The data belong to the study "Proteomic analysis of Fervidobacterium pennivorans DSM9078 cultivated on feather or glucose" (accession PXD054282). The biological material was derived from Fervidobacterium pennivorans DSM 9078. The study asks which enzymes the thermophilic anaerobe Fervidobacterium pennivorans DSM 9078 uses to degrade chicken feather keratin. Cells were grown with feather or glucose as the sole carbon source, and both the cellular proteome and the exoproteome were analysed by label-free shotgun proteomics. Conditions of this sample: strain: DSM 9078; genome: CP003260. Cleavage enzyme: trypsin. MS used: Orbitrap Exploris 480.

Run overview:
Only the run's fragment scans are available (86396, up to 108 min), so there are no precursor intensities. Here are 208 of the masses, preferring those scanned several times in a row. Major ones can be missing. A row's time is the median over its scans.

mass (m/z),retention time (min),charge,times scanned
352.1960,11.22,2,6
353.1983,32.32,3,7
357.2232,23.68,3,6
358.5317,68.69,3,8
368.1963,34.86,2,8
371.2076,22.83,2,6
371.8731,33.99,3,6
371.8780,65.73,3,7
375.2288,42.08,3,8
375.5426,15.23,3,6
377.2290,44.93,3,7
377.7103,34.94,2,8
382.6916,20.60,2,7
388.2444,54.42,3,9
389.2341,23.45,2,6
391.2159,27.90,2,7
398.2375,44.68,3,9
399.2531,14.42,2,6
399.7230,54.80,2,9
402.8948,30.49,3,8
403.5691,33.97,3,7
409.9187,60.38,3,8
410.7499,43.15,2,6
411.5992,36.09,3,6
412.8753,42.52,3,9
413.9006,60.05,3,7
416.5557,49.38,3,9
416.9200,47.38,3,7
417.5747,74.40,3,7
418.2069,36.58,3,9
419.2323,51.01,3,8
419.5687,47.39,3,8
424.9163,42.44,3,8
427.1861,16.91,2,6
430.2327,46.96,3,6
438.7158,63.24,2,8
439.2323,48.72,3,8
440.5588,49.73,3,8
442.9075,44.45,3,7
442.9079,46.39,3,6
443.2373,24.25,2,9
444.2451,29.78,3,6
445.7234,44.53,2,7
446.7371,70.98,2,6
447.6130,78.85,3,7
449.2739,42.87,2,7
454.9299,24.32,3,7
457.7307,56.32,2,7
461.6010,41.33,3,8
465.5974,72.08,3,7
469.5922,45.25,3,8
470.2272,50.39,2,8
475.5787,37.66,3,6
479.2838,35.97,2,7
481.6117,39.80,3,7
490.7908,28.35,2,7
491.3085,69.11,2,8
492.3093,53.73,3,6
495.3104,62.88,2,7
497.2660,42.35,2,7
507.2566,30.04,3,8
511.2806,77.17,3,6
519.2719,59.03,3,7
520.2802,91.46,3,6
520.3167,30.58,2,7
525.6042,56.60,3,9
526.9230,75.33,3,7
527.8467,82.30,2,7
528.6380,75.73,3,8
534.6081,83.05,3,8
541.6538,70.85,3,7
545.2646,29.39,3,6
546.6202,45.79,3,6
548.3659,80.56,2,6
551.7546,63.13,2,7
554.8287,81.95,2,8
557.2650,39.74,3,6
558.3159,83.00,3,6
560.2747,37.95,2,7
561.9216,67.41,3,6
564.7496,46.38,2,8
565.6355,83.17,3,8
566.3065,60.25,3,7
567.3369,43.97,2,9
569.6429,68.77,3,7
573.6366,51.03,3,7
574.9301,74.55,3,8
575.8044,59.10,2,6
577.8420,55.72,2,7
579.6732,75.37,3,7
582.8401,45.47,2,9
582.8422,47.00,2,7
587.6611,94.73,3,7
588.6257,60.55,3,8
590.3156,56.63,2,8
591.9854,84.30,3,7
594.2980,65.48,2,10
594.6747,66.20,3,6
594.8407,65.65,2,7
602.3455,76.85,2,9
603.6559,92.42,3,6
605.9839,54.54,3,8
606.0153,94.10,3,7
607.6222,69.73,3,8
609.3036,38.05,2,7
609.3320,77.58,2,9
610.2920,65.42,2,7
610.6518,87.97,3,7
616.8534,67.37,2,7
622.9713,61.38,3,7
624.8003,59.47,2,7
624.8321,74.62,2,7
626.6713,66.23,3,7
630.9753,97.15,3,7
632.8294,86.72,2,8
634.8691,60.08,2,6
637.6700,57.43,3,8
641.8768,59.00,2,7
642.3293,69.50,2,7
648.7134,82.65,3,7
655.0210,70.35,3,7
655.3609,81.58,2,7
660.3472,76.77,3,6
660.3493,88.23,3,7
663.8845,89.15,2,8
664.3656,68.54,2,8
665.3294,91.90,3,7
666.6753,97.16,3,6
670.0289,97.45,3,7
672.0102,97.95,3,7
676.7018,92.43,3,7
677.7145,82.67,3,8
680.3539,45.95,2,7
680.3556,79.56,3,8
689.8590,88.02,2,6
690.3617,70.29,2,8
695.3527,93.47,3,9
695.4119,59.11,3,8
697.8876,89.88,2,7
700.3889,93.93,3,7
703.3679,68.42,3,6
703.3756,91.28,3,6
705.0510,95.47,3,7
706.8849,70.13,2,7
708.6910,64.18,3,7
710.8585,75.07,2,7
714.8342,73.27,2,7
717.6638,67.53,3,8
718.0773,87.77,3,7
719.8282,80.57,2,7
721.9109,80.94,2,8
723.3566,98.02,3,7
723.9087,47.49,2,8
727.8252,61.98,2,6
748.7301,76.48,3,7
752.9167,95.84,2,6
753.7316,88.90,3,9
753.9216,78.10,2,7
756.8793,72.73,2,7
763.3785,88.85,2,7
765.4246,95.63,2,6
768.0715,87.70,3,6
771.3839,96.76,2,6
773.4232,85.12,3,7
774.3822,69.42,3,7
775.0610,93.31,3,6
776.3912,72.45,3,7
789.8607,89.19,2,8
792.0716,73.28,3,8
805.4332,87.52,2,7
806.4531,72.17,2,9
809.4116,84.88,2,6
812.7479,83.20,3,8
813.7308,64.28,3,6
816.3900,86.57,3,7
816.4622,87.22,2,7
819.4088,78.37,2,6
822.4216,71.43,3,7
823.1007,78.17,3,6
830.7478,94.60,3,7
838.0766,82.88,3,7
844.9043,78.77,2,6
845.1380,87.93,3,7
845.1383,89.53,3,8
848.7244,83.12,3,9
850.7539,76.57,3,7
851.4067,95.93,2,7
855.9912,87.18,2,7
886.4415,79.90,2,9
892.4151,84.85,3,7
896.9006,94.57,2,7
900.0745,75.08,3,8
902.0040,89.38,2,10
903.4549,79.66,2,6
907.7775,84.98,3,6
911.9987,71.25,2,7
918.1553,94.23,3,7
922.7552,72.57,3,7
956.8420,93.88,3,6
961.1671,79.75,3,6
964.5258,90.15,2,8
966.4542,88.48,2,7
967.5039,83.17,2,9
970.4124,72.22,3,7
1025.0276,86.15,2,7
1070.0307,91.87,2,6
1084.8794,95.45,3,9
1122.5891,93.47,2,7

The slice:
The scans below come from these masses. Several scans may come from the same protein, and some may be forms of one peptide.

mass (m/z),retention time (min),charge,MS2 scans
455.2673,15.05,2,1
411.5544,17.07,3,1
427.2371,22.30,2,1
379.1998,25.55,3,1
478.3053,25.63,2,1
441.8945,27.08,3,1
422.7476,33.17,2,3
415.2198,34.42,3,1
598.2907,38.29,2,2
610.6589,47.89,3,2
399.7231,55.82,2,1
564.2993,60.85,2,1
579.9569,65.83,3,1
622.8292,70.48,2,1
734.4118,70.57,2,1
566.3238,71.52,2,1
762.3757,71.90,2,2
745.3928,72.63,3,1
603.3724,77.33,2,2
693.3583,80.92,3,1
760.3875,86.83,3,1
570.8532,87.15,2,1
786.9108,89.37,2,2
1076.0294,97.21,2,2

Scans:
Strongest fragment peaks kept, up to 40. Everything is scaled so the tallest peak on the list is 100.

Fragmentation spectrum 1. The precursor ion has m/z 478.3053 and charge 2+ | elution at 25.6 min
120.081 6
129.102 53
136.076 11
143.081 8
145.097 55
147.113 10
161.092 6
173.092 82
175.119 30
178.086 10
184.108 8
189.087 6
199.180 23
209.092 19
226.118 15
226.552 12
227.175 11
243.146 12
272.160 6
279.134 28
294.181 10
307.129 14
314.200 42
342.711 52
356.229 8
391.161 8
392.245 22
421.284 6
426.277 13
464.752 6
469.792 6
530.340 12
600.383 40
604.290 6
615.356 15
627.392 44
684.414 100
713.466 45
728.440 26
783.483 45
Labelled peaks: 175.12 y1+, 226.12 b2-NH3+, 243.15 b2+, 356.23 b3+, 421.28 y7++, 469.79 precursor-NH3++, 600.38 y5+, 713.47 y6+
Proposed peptide: NKINVVIR, 98%

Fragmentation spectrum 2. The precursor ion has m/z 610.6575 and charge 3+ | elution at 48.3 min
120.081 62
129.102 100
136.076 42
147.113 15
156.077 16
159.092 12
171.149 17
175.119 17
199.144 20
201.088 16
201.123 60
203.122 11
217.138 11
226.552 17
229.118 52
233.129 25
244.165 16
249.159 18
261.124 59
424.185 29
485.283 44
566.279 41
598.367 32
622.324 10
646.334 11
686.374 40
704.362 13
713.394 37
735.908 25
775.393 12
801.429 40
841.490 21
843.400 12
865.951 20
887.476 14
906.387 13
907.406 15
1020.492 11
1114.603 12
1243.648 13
Labelled peaks: 175.12 y1+, 201.12 a2+, 229.12 b2+, 485.28 y4+, 598.37 y5+, 622.32 y10++, 686.37 y11++, 713.39 y6+, 735.91 y12++, 801.43 y13++, 841.49 y7+, 865.95 y14++, 1114.60 y9+, 1243.65 y10+
Proposed peptide: VEMVKEC[Carbamidomethyl]LKDIPNVR, 75% or VEMVKEC[Carbamidomethyl]LKDLPNVR, 25%
Leucine and isoleucine cannot be told apart here.

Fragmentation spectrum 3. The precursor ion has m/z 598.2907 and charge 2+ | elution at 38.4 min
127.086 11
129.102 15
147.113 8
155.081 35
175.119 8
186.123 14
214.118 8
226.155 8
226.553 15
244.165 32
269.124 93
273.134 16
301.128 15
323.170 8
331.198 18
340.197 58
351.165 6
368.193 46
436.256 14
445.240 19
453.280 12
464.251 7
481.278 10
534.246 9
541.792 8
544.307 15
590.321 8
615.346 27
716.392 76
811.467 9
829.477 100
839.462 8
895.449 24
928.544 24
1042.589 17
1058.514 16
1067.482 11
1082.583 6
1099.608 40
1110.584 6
Labelled peaks: 175.12 y1+, 273.13 a2+, 301.13 b2+, 895.45 y7+, 1058.51 y8+
Proposed peptide: HYTFTIEER, 90%

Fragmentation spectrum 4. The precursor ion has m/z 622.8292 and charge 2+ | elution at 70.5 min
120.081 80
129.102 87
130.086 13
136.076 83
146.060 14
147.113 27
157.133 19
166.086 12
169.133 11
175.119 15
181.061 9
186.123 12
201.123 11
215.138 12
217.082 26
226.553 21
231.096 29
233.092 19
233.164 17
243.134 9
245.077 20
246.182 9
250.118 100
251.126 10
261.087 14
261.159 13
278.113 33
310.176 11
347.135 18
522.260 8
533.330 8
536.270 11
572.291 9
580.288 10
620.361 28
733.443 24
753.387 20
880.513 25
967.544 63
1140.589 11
Labelled peaks: 120.08 immonium F, 129.10 y1-H2O+, 130.09 y1-NH3+, 136.08 immonium Y, 147.11 y1+, 201.12 internal-LS, 233.16 internal-FL-CO, 246.18 y2+, 250.12 a2+, 261.09 b2-NH3+, 261.16 internal-FL, 278.11 b2+, 347.14 b3-H2O+, 533.33 y5+, 620.36 y6+, 733.44 y7+, 880.51 y8+, 967.54 y9+
Proposed peptide: NYSFLSSSLVK, 99%

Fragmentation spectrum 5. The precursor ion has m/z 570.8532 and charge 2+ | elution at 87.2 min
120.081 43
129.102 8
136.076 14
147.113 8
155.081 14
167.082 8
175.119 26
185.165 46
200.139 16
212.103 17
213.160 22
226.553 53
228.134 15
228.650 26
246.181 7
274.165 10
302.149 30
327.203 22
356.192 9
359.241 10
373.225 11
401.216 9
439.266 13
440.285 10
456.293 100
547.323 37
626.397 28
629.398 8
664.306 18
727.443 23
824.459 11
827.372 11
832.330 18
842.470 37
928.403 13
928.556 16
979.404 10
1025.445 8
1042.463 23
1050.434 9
Labelled peaks: 175.12 y1+, 185.17 a2+, 213.16 b2+, 629.40 y5+, 928.56 y8+
Proposed peptide: IVDAIVELIR, 45%
Likely also present: TGEHFMEFAIPGFVK, charge 3, m/z 570.62; its peaks: 147.11 y1+, 246.18 y2+, 547.32 y5+, 832.33 b7+, 979.40 b8+, 1050.43 b9+

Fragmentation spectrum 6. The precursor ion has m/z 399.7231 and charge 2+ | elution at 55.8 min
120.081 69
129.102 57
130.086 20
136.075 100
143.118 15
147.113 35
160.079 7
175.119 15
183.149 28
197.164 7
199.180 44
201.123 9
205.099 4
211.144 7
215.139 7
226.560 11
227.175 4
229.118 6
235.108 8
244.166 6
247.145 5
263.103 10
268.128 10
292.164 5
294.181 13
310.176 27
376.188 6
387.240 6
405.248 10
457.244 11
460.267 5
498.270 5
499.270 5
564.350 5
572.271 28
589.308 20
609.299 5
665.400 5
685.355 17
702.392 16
Labelled peaks: no ion series assigned
Proposed peptide: unidentified

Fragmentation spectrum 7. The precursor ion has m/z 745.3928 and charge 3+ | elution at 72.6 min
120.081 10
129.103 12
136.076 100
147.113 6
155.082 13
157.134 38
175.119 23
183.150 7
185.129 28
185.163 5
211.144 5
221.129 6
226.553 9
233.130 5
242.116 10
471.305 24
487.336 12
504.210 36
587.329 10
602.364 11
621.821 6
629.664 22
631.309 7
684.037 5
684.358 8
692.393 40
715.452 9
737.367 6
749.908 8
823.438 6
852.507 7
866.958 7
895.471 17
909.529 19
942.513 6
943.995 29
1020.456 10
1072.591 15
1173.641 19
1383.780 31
Labelled peaks: 120.08 immonium F, 136.08 immonium Y, 155.08 internal-PG, 157.13 a2+, 175.12 y1+, 183.15 internal-PI-CO, 185.13 b2+, 211.14 internal-PI, 242.12 internal-PGS, 487.34 y4+, 504.21 internal-PGSFD, 587.33 y10++, 602.36 y5+, 629.66 y17+++, 692.39 y12++, 715.45 y6+, 749.91 y13++, 823.44 y14++, 852.51 y7+, 866.96 y15++, 895.47 y16++, 909.53 y8+, 944.00 y17++, 1072.59 y9+, 1173.64 y10+, 1383.78 y12+
Proposed peptide: AIYPGSFDPITYGHIDIAKR, 99%

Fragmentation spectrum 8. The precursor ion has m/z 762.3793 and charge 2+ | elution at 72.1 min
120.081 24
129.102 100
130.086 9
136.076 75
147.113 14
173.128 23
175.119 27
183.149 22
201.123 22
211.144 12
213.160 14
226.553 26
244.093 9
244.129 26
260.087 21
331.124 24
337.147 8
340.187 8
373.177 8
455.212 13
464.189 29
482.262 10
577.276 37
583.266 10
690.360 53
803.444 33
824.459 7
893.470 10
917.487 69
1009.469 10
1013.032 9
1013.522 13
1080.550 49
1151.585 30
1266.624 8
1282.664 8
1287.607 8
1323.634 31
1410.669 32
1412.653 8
Labelled peaks: 136.08 immonium Y, 173.13 a2+, 175.12 y1+, 201.12 b2+, 244.09 internal-GDA, 260.09 internal-SGD, 331.12 internal-SGDA, 464.19 y3+, 577.28 y4+, 690.36 y5+, 803.44 y6+, 917.49 y7+, 1080.55 y8+, 1151.59 y9+, 1266.62 y10+, 1323.63 y11+, 1410.67 y12+
Proposed peptide: ISGDAYNLLIC[Carbamidomethyl]ER, 99%

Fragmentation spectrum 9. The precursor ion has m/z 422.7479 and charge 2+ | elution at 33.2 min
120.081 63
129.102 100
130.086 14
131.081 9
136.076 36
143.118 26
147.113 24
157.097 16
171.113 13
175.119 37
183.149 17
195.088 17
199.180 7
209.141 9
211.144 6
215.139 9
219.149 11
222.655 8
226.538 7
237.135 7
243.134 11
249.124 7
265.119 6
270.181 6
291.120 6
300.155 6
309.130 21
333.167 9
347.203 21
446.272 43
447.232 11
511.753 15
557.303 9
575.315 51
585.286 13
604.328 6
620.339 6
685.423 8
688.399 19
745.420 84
Labelled peaks: 129.10 a2+, 143.12 internal-GL-CO, 157.10 b2+, 171.11 internal-GL, 175.12 y1+, 215.14 internal-LE-CO, 243.13 internal-LE, 270.18 b3+, 300.16 internal-GLE, 347.20 y3+, 446.27 y4+, 557.30 y5-H2O+, 575.32 y5+, 688.40 y6+, 745.42 y7+
Proposed peptide: VGLEVATR, 99%

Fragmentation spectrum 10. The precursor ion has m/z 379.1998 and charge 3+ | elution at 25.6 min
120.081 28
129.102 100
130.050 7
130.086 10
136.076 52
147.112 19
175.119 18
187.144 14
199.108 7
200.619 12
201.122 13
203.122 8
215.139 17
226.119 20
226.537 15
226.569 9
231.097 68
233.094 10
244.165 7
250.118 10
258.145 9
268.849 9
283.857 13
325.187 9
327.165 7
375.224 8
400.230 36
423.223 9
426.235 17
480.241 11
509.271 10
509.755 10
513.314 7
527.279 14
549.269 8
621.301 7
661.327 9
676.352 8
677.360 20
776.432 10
Labelled peaks: 129.10 y1-H2O+, 130.09 y1-NH3+, 147.11 y1+, 201.12 a2+, 509.76 y8-H2O++, 549.27 y4+, 677.36 y5+, 776.43 y6+
Proposed peptide: VEMVKEC[Carbamidomethyl]LK, 90%

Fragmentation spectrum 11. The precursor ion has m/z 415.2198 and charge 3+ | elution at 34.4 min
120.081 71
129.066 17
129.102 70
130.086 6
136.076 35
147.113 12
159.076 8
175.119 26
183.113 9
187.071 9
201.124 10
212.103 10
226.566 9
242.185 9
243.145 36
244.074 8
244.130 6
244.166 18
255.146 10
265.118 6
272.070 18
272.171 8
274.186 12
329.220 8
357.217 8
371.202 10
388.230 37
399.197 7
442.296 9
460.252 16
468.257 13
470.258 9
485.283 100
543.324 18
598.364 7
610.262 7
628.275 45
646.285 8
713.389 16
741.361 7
Labelled peaks: 175.12 y1+, 212.10 internal-PN, 242.19 internal-LK, 243.15 y4++, 244.13 internal-KD, 272.07 b2-H2O+, 274.19 y2+, 371.20 y3-NH3+, 388.23 y3+, 468.26 y4-NH3+, 485.28 y4+, 598.36 y5+, 628.28 b5-H2O+, 646.29 b5+, 713.39 y6+, 741.36 b6-H2O+
Proposed peptide: EC[Carbamidomethyl]LKDIPNVR, 75% or EC[Carbamidomethyl]LKDLPNVR, 25%
Leucine and isoleucine cannot be told apart here.

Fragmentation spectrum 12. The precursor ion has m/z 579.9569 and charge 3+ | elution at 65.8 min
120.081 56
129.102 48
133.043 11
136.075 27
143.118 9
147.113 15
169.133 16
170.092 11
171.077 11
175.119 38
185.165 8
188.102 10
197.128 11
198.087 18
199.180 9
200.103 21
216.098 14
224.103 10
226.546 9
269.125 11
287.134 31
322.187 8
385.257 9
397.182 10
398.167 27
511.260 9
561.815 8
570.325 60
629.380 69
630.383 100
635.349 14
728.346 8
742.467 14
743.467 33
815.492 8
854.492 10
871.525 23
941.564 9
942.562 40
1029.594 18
Labelled peaks: 120.08 immonium F, 136.08 immonium Y, 175.12 y1+, 385.26 y3+, 635.35 y5+
Proposed peptide: KDEHFIDFASYPLR, 60%

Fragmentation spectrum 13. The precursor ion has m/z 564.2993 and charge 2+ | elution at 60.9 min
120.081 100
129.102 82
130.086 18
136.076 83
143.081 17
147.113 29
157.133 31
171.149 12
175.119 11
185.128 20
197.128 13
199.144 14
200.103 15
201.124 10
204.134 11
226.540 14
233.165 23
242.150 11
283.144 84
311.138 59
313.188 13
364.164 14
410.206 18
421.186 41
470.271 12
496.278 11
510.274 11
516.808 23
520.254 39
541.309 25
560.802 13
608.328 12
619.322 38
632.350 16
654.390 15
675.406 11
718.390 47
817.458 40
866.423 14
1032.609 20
Labelled peaks: 120.08 immonium F, 129.10 y1-H2O+, 130.09 y1-NH3+, 136.08 immonium Y, 147.11 y1+, 171.15 internal-VV-CO, 199.14 internal-VV, 204.13 y2+, 283.14 a2+, 311.14 b2+, 364.16 y3+, 410.21 b3+, 421.19 y4+, 520.25 y5+, 619.32 y6+, 718.39 y7+, 817.46 y8+
Proposed peptide: FYVVVVGC[Carbamidomethyl]GK, 99%

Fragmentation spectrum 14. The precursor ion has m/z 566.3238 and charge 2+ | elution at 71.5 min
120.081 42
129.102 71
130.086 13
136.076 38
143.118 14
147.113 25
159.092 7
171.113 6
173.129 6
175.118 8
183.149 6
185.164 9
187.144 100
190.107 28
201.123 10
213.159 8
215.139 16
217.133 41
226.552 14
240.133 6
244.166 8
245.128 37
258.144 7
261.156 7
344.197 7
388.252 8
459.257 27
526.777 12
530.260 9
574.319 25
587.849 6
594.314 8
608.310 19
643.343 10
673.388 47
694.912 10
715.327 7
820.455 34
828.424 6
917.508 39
Labelled peaks: 120.08 immonium F, 129.10 y1-H2O+, 130.09 y1-NH3+, 147.11 y1+, 187.14 a2+, 215.14 b2+, 217.13 internal-PF-CO, 245.13 internal-PF, 258.14 y2-NH3+, 344.20 internal-PFV, 388.25 y3+, 459.26 b4+, 530.26 internal-PFVGE, 574.32 y5+, 643.34 internal-PFVGEL, 673.39 y6+, 820.46 y7+, 917.51 y8+
Proposed peptide: TIPFVGELQK, 99%

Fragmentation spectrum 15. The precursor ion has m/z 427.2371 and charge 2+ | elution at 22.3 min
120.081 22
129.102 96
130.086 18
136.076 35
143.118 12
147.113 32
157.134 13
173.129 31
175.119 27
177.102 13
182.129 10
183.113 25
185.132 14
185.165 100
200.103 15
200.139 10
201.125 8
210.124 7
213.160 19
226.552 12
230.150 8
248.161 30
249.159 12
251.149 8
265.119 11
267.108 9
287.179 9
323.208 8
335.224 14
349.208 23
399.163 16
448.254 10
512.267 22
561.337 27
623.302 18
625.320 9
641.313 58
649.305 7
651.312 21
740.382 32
Labelled peaks: 129.10 y1-H2O+, 130.09 y1-NH3+, 136.08 immonium Y, 147.11 y1+, 185.17 a2+, 213.16 b2+, 230.15 y2-H2O+, 248.16 y2+, 265.12 internal-YT, 349.21 y3+, 512.27 y4+, 623.30 y5-H2O+, 641.31 y5+, 740.38 y6+
Proposed peptide: LVEYTTK, 99%

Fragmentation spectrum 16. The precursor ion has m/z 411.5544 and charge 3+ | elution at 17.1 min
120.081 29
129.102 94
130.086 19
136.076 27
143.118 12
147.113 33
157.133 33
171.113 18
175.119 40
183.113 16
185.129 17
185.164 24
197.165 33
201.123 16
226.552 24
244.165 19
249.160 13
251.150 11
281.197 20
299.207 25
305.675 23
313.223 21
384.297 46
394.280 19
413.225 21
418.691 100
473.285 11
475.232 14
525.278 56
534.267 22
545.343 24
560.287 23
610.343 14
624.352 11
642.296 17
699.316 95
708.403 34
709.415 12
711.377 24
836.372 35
Labelled peaks: 157.13 a2+, 175.12 y1+, 185.13 b2+, 413.23 y3+, 418.69 y8++, 475.23 y9++, 560.29 y11++, 642.30 y6+, 699.32 y7+, 836.37 y8+
Proposed peptide: LAVIHGGGDTHR, 99%

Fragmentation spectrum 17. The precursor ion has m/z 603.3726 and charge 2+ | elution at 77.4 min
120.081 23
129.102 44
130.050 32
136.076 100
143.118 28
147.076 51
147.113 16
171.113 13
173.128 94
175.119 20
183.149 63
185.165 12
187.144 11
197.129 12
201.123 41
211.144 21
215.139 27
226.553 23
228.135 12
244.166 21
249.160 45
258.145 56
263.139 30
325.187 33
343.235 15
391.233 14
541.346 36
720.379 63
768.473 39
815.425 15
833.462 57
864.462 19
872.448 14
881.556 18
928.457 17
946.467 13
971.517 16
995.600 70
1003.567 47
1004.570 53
Labelled peaks: 175.12 y1+, 183.15 a2+, 211.14 b2+, 325.19 b3+, 541.35 y5+, 768.47 y7+, 881.56 y8+, 995.60 y9+
Proposed peptide: PININIPVGLR, 99%

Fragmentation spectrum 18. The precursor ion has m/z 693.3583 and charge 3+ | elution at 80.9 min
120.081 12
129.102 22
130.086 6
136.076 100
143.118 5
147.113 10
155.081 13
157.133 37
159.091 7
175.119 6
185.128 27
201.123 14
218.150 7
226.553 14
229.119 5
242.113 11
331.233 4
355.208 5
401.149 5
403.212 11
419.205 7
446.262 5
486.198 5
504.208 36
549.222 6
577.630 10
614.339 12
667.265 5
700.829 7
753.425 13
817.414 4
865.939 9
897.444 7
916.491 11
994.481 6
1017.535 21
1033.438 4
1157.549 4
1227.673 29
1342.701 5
Compared with scan 7, the neutral mass is about 156.10 Da lighter. The peaks in common include that scan's b2+. Shifted by that mass: scan 7's y4+ to 331.23 (y3+ here), y5+ to 446.26 (y4+ here), y8+ to 753.43 (y7+ here), y9+ to 916.49 (y8+ here), y10+ to 1017.54 (y9+ here).
Labelled peaks: 120.08 immonium F, 129.10 y1-H2O+, 130.09 y1-NH3+, 136.08 immonium Y, 147.11 y1+, 155.08 internal-PG, 157.13 a2+, 185.13 b2+, 201.12 y2-NH3+, 218.15 y2+, 229.12 internal-ID, 242.11 internal-PGS, 331.23 y3+, 446.26 y4+, 504.21 internal-PGSFD, 577.63 y16+++, 614.34 y11++, 753.43 y7+, 817.41 y15++, 865.94 y16++, 916.49 y8+, 1017.54 y9+, 1227.67 y11+, 1342.70 y12+
Proposed peptide: AIYPGSFDPITYGHIDIAK, 99%

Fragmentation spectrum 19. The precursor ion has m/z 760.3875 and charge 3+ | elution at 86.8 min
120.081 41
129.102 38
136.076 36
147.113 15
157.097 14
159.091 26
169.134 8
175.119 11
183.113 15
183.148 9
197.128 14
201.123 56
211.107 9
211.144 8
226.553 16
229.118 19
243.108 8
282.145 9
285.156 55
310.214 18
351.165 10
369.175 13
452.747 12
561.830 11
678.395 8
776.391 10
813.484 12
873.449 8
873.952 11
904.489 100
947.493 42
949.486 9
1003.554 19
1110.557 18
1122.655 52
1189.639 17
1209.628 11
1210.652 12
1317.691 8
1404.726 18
Labelled peaks: 120.08 immonium F, 129.10 y1-H2O+, 147.11 y1+, 159.09 immonium W, 169.13 internal-VP-CO, 197.13 internal-VP, 201.12 a2+, 211.11 b2-H2O+, 229.12 b2+, 243.11 internal-GGQ, 282.15 b3-H2O+, 285.16 internal-GQV, 369.18 b4-H2O+, 452.75 y7++, 678.40 y5+, 873.45 y15++, 873.95 y15++ iso1, 904.49 y7+, 1003.55 y8+, 1189.64 y9+, 1317.69 y10+, 1404.73 y11+
Proposed peptide: EVASFGGQVSQWVPEFVERK, 90%

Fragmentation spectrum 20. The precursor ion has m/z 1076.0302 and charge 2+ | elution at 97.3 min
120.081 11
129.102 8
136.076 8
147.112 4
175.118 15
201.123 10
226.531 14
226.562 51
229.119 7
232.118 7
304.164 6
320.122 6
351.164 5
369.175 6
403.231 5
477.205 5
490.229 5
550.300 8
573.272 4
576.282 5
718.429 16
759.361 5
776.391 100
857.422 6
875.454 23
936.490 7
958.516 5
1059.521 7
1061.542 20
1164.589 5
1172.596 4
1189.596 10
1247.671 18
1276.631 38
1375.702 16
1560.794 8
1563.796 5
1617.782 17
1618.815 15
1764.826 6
Against scan 19, the neutral mass is about 128.09 Da lighter. The peaks in common include scan 19's b2+. Moved by the same mass: scan 19's y5+ to 550.30 (y4+ here), y7+ to 776.39 (y6+ here), y8+ to 875.45 (y7+ here), y9+ to 1061.54 (y8+ here), y10+ to 1189.60 (y9+ here).
Labelled peaks: 120.08 immonium F, 175.12 y1+, 201.12 a2+, 229.12 b2+, 304.16 y2+, 369.18 b4-H2O+, 403.23 y3+, 550.30 y4+, 573.27 b6-H2O+, 759.36 y6-NH3+, 776.39 y6+, 857.42 b9-H2O+, 875.45 y7+, 1061.54 y8+, 1172.60 y9-NH3+, 1189.60 y9+, 1276.63 y10+, 1375.70 y11+, 1560.79 y13+, 1617.78 y14+
Proposed peptide: EVASFGGQVSQWVPEFVER, 99%

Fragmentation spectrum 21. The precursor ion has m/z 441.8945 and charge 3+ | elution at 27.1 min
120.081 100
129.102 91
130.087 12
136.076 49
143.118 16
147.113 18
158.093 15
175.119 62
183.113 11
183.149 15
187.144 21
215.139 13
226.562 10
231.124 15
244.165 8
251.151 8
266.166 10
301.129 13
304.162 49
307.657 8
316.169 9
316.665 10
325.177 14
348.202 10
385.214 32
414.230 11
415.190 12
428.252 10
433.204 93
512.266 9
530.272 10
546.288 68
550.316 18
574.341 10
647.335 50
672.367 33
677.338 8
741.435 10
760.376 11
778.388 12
Labelled peaks: 120.08 immonium F, 136.08 immonium Y, 158.09 y1-NH3+, 175.12 y1+, 187.14 internal-TI-CO, 215.14 internal-TI, 301.13 internal-HY, 304.16 y2+, 415.19 y3-H2O+, 433.20 y3+, 512.27 b4-H2O+, 530.27 b4+, 546.29 y4+, 647.34 y5+, 677.34 b5+, 760.38 b6-H2O+, 778.39 b6+
Proposed peptide: KHYTFTIEER, 99%

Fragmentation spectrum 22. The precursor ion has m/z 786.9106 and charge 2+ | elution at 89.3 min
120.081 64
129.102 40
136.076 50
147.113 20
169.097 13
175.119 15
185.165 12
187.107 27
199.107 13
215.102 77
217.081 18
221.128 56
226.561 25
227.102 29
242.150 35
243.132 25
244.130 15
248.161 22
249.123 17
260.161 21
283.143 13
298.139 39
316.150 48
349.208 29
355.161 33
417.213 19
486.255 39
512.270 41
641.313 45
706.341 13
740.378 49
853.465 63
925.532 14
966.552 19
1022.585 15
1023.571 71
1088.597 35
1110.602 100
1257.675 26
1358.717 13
Relative to scan 15, the neutral mass is about 719.35 Da heavier. Shared peaks include that scan's y1+, y2+, y3+, y4+, y5+ and y6+.
Labelled peaks: 120.08 immonium F, 129.10 y1-H2O+, 136.08 immonium Y, 147.11 y1+, 187.11 a2+, 215.10 b2+, 217.08 internal-DT, 221.13 internal-TF-CO, 248.16 y2+, 249.12 internal-TF, 298.14 b3-H2O+, 316.15 b3+, 349.21 y3+, 512.27 y4+, 641.31 y5+, 740.38 y6+, 853.47 y7+, 966.55 y8+, 1023.57 y9+, 1110.60 y10+, 1257.68 y11+, 1358.72 y12+
Proposed peptide: VDTFSGLLVEYTTK, 99%

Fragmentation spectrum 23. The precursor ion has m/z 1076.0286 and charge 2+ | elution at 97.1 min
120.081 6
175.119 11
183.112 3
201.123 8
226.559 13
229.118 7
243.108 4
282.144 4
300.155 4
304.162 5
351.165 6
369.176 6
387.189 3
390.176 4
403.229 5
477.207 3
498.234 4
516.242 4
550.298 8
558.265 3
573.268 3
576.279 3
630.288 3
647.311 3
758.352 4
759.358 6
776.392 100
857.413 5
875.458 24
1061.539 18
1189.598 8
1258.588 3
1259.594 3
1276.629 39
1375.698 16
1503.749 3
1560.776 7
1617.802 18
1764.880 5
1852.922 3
Same precursor as scan 20 and at about the same time. Recurring here: that scan's y6+, y7+, y8+, y9+, y10+, y11+, y13+ and y14+.
Labelled peaks: 120.08 immonium F, 175.12 y1+, 201.12 a2+, 229.12 b2+, 243.11 internal-GGQ, 282.14 b3-H2O+, 300.16 b3+, 304.16 y2+, 369.18 b4-H2O+, 387.19 b4+, 390.18 internal-FGGQ, 403.23 y3+, 516.24 b5-H2O+, 550.30 y4+, 573.27 b6-H2O+, 630.29 b7-H2O+, 758.35 b8-H2O+, 759.36 y6-NH3+, 776.39 y6+, 857.41 b9-H2O+, 875.46 y7+, 1061.54 y8+, 1189.60 y9+, 1258.59 b12-H2O+, 1259.59 y10-NH3+, 1276.63 y10+, 1375.70 y11+, 1503.75 y12+, 1560.78 y13+, 1617.80 y14+, 1764.88 y15+
Proposed peptide: EVASFGGQVSQWVPEFVER, 99%

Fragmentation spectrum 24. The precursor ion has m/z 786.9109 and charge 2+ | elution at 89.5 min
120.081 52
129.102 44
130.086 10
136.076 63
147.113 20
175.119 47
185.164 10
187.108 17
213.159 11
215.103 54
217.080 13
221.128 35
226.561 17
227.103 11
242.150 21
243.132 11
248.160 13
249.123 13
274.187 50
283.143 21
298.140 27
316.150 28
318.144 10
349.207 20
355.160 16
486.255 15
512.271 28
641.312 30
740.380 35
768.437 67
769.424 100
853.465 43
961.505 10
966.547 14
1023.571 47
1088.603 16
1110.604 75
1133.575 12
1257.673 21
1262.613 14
The same precursor as scan 22 and at about the same time. Recurring here: that scan's y4+, y5+, y6+, y7+, y8+, y9+, y10+ and y11+.
Labelled peaks: 120.08 immonium F, 129.10 y1-H2O+, 130.09 y1-NH3+, 136.08 immonium Y, 147.11 y1+, 185.16 internal-LV-CO, 187.11 a2+, 213.16 internal-LV, 215.10 b2+, 217.08 internal-DT, 221.13 internal-TF-CO, 248.16 y2+, 249.12 internal-TF, 298.14 b3-H2O+, 316.15 b3+, 349.21 y3+, 512.27 y4+, 641.31 y5+, 740.38 y6+, 853.47 y7+, 966.55 y8+, 1023.57 y9+, 1110.60 y10+, 1257.67 y11+
Proposed peptide: VDTFSGLLVEYTTK, 99%

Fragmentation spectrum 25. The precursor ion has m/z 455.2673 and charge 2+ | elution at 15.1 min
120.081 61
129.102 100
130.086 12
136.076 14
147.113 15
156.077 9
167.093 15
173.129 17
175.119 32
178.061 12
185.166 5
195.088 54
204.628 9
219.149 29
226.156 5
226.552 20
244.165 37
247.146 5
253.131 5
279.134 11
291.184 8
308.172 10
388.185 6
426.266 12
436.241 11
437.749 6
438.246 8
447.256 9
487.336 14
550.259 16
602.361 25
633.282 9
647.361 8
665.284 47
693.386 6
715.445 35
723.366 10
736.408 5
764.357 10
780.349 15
Relative to scan 7, this peptide measures about 1324.64 Da lighter. Recurring here: scan 7's y1+, y4+, y5+ and y6+.
Labelled peaks: 167.09 a2+, 175.12 y1+, 195.09 b2+, 308.17 b3+, 487.34 y4+, 602.36 y5+, 715.45 y6+
Proposed peptide: GHIDIAKR, 98%

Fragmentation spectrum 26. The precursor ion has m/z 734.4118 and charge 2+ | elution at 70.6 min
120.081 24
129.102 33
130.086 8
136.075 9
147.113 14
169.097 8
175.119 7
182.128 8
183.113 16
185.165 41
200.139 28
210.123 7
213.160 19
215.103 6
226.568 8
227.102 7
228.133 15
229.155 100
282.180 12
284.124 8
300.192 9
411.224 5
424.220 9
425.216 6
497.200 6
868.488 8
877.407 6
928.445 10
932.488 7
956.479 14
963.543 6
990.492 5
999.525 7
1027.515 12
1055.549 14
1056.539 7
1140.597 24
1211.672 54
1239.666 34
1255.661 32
Labelled peaks: 185.17 a2+, 213.16 b2+, 229.16 y2+, 282.18 b3-H2O+, 300.19 b3+, 956.48 y8+, 1055.55 y9+, 1140.60 b10+, 1211.67 a11+, 1239.67 b11+, 1255.66 y11+
Proposed peptide: VISLVNDRENVPL, 99%

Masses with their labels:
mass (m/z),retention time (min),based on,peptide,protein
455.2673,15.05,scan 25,GHIDIAKR,coaD
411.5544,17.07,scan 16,LAVIHGGGDTHR,nicotinate-nucleotide diphosphorylase (carboxylating) (H9UE50)
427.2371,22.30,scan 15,LVEYTTK,coaD
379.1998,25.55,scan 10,VEMVKEC[Carbamidomethyl]LK,coaD
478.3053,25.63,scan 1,NKINVVIR,coaD
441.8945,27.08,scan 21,KHYTFTIEER,coaD
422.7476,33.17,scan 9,VGLEVATR,"K+ transport system, NAD-binding component (H9UER0)"
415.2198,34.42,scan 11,EC[Carbamidomethyl]LKDIPNVR (I or L uncertain),coaD
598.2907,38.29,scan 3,HYTFTIEER,coaD
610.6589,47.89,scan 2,VEMVKEC[Carbamidomethyl]LKDIPNVR (I or L uncertain),coaD
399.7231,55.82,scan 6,no label,-
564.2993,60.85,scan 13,FYVVVVGC[Carbamidomethyl]GK,"K+ transport system, NAD-binding component (H9UER0)"
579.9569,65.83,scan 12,KDEHFIDFASYPLR (uncertain),"nicotinate-nucleotide diphosphorylase (carboxylating) (H9UE50), if the peptide is right"
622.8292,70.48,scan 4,NYSFLSSSLVK,coaD
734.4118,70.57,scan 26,VISLVNDRENVPL,"K+ transport system, NAD-binding component (H9UER0)"
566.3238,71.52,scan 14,TIPFVGELQK,nicotinate-nucleotide diphosphorylase (carboxylating) (H9UE50)
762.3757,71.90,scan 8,ISGDAYNLLIC[Carbamidomethyl]ER,nicotinate-nucleotide diphosphorylase (carboxylating) (H9UE50)
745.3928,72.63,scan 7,AIYPGSFDPITYGHIDIAKR,coaD
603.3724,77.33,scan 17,PININIPVGLR,"K+ transport system, NAD-binding component (H9UER0)"
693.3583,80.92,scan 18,AIYPGSFDPITYGHIDIAK,coaD
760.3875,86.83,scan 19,EVASFGGQVSQWVPEFVERK,coaD
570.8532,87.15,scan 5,IVDAIVELIR (only a guess),"nicotinate-nucleotide diphosphorylase (carboxylating) (H9UE50), if the peptide is right"
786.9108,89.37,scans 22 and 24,VDTFSGLLVEYTTK,coaD
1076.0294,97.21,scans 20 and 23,EVASFGGQVSQWVPEFVER,coaD

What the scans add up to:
- Scans 1, 2, 3, 4, 7, 10, 11, 15, 18, 19, 20, 21, 22, 23, 24 and 25: 14 peptides of Phosphopantetheine adenylyltransferase (coaD, H9UA43). These scans cover residues 4-23, 41-87 and 122-152 of its 161 residues.
- Scans 8, 14 and 16: 3 peptides of nicotinate-nucleotide diphosphorylase (carboxylating) (Ferpe_1740, H9UE50). These scans cover residues 80-92 and 127-148 of its 273 residues. Scans 5 and 12 may belong here too.
- Scans 9, 13, 17 and 26: 4 peptides of K+ transport system, NAD-binding component (Ferpe_1954, H9UER0). These scans cover residues 5-33 and 110-122 of its 157 residues.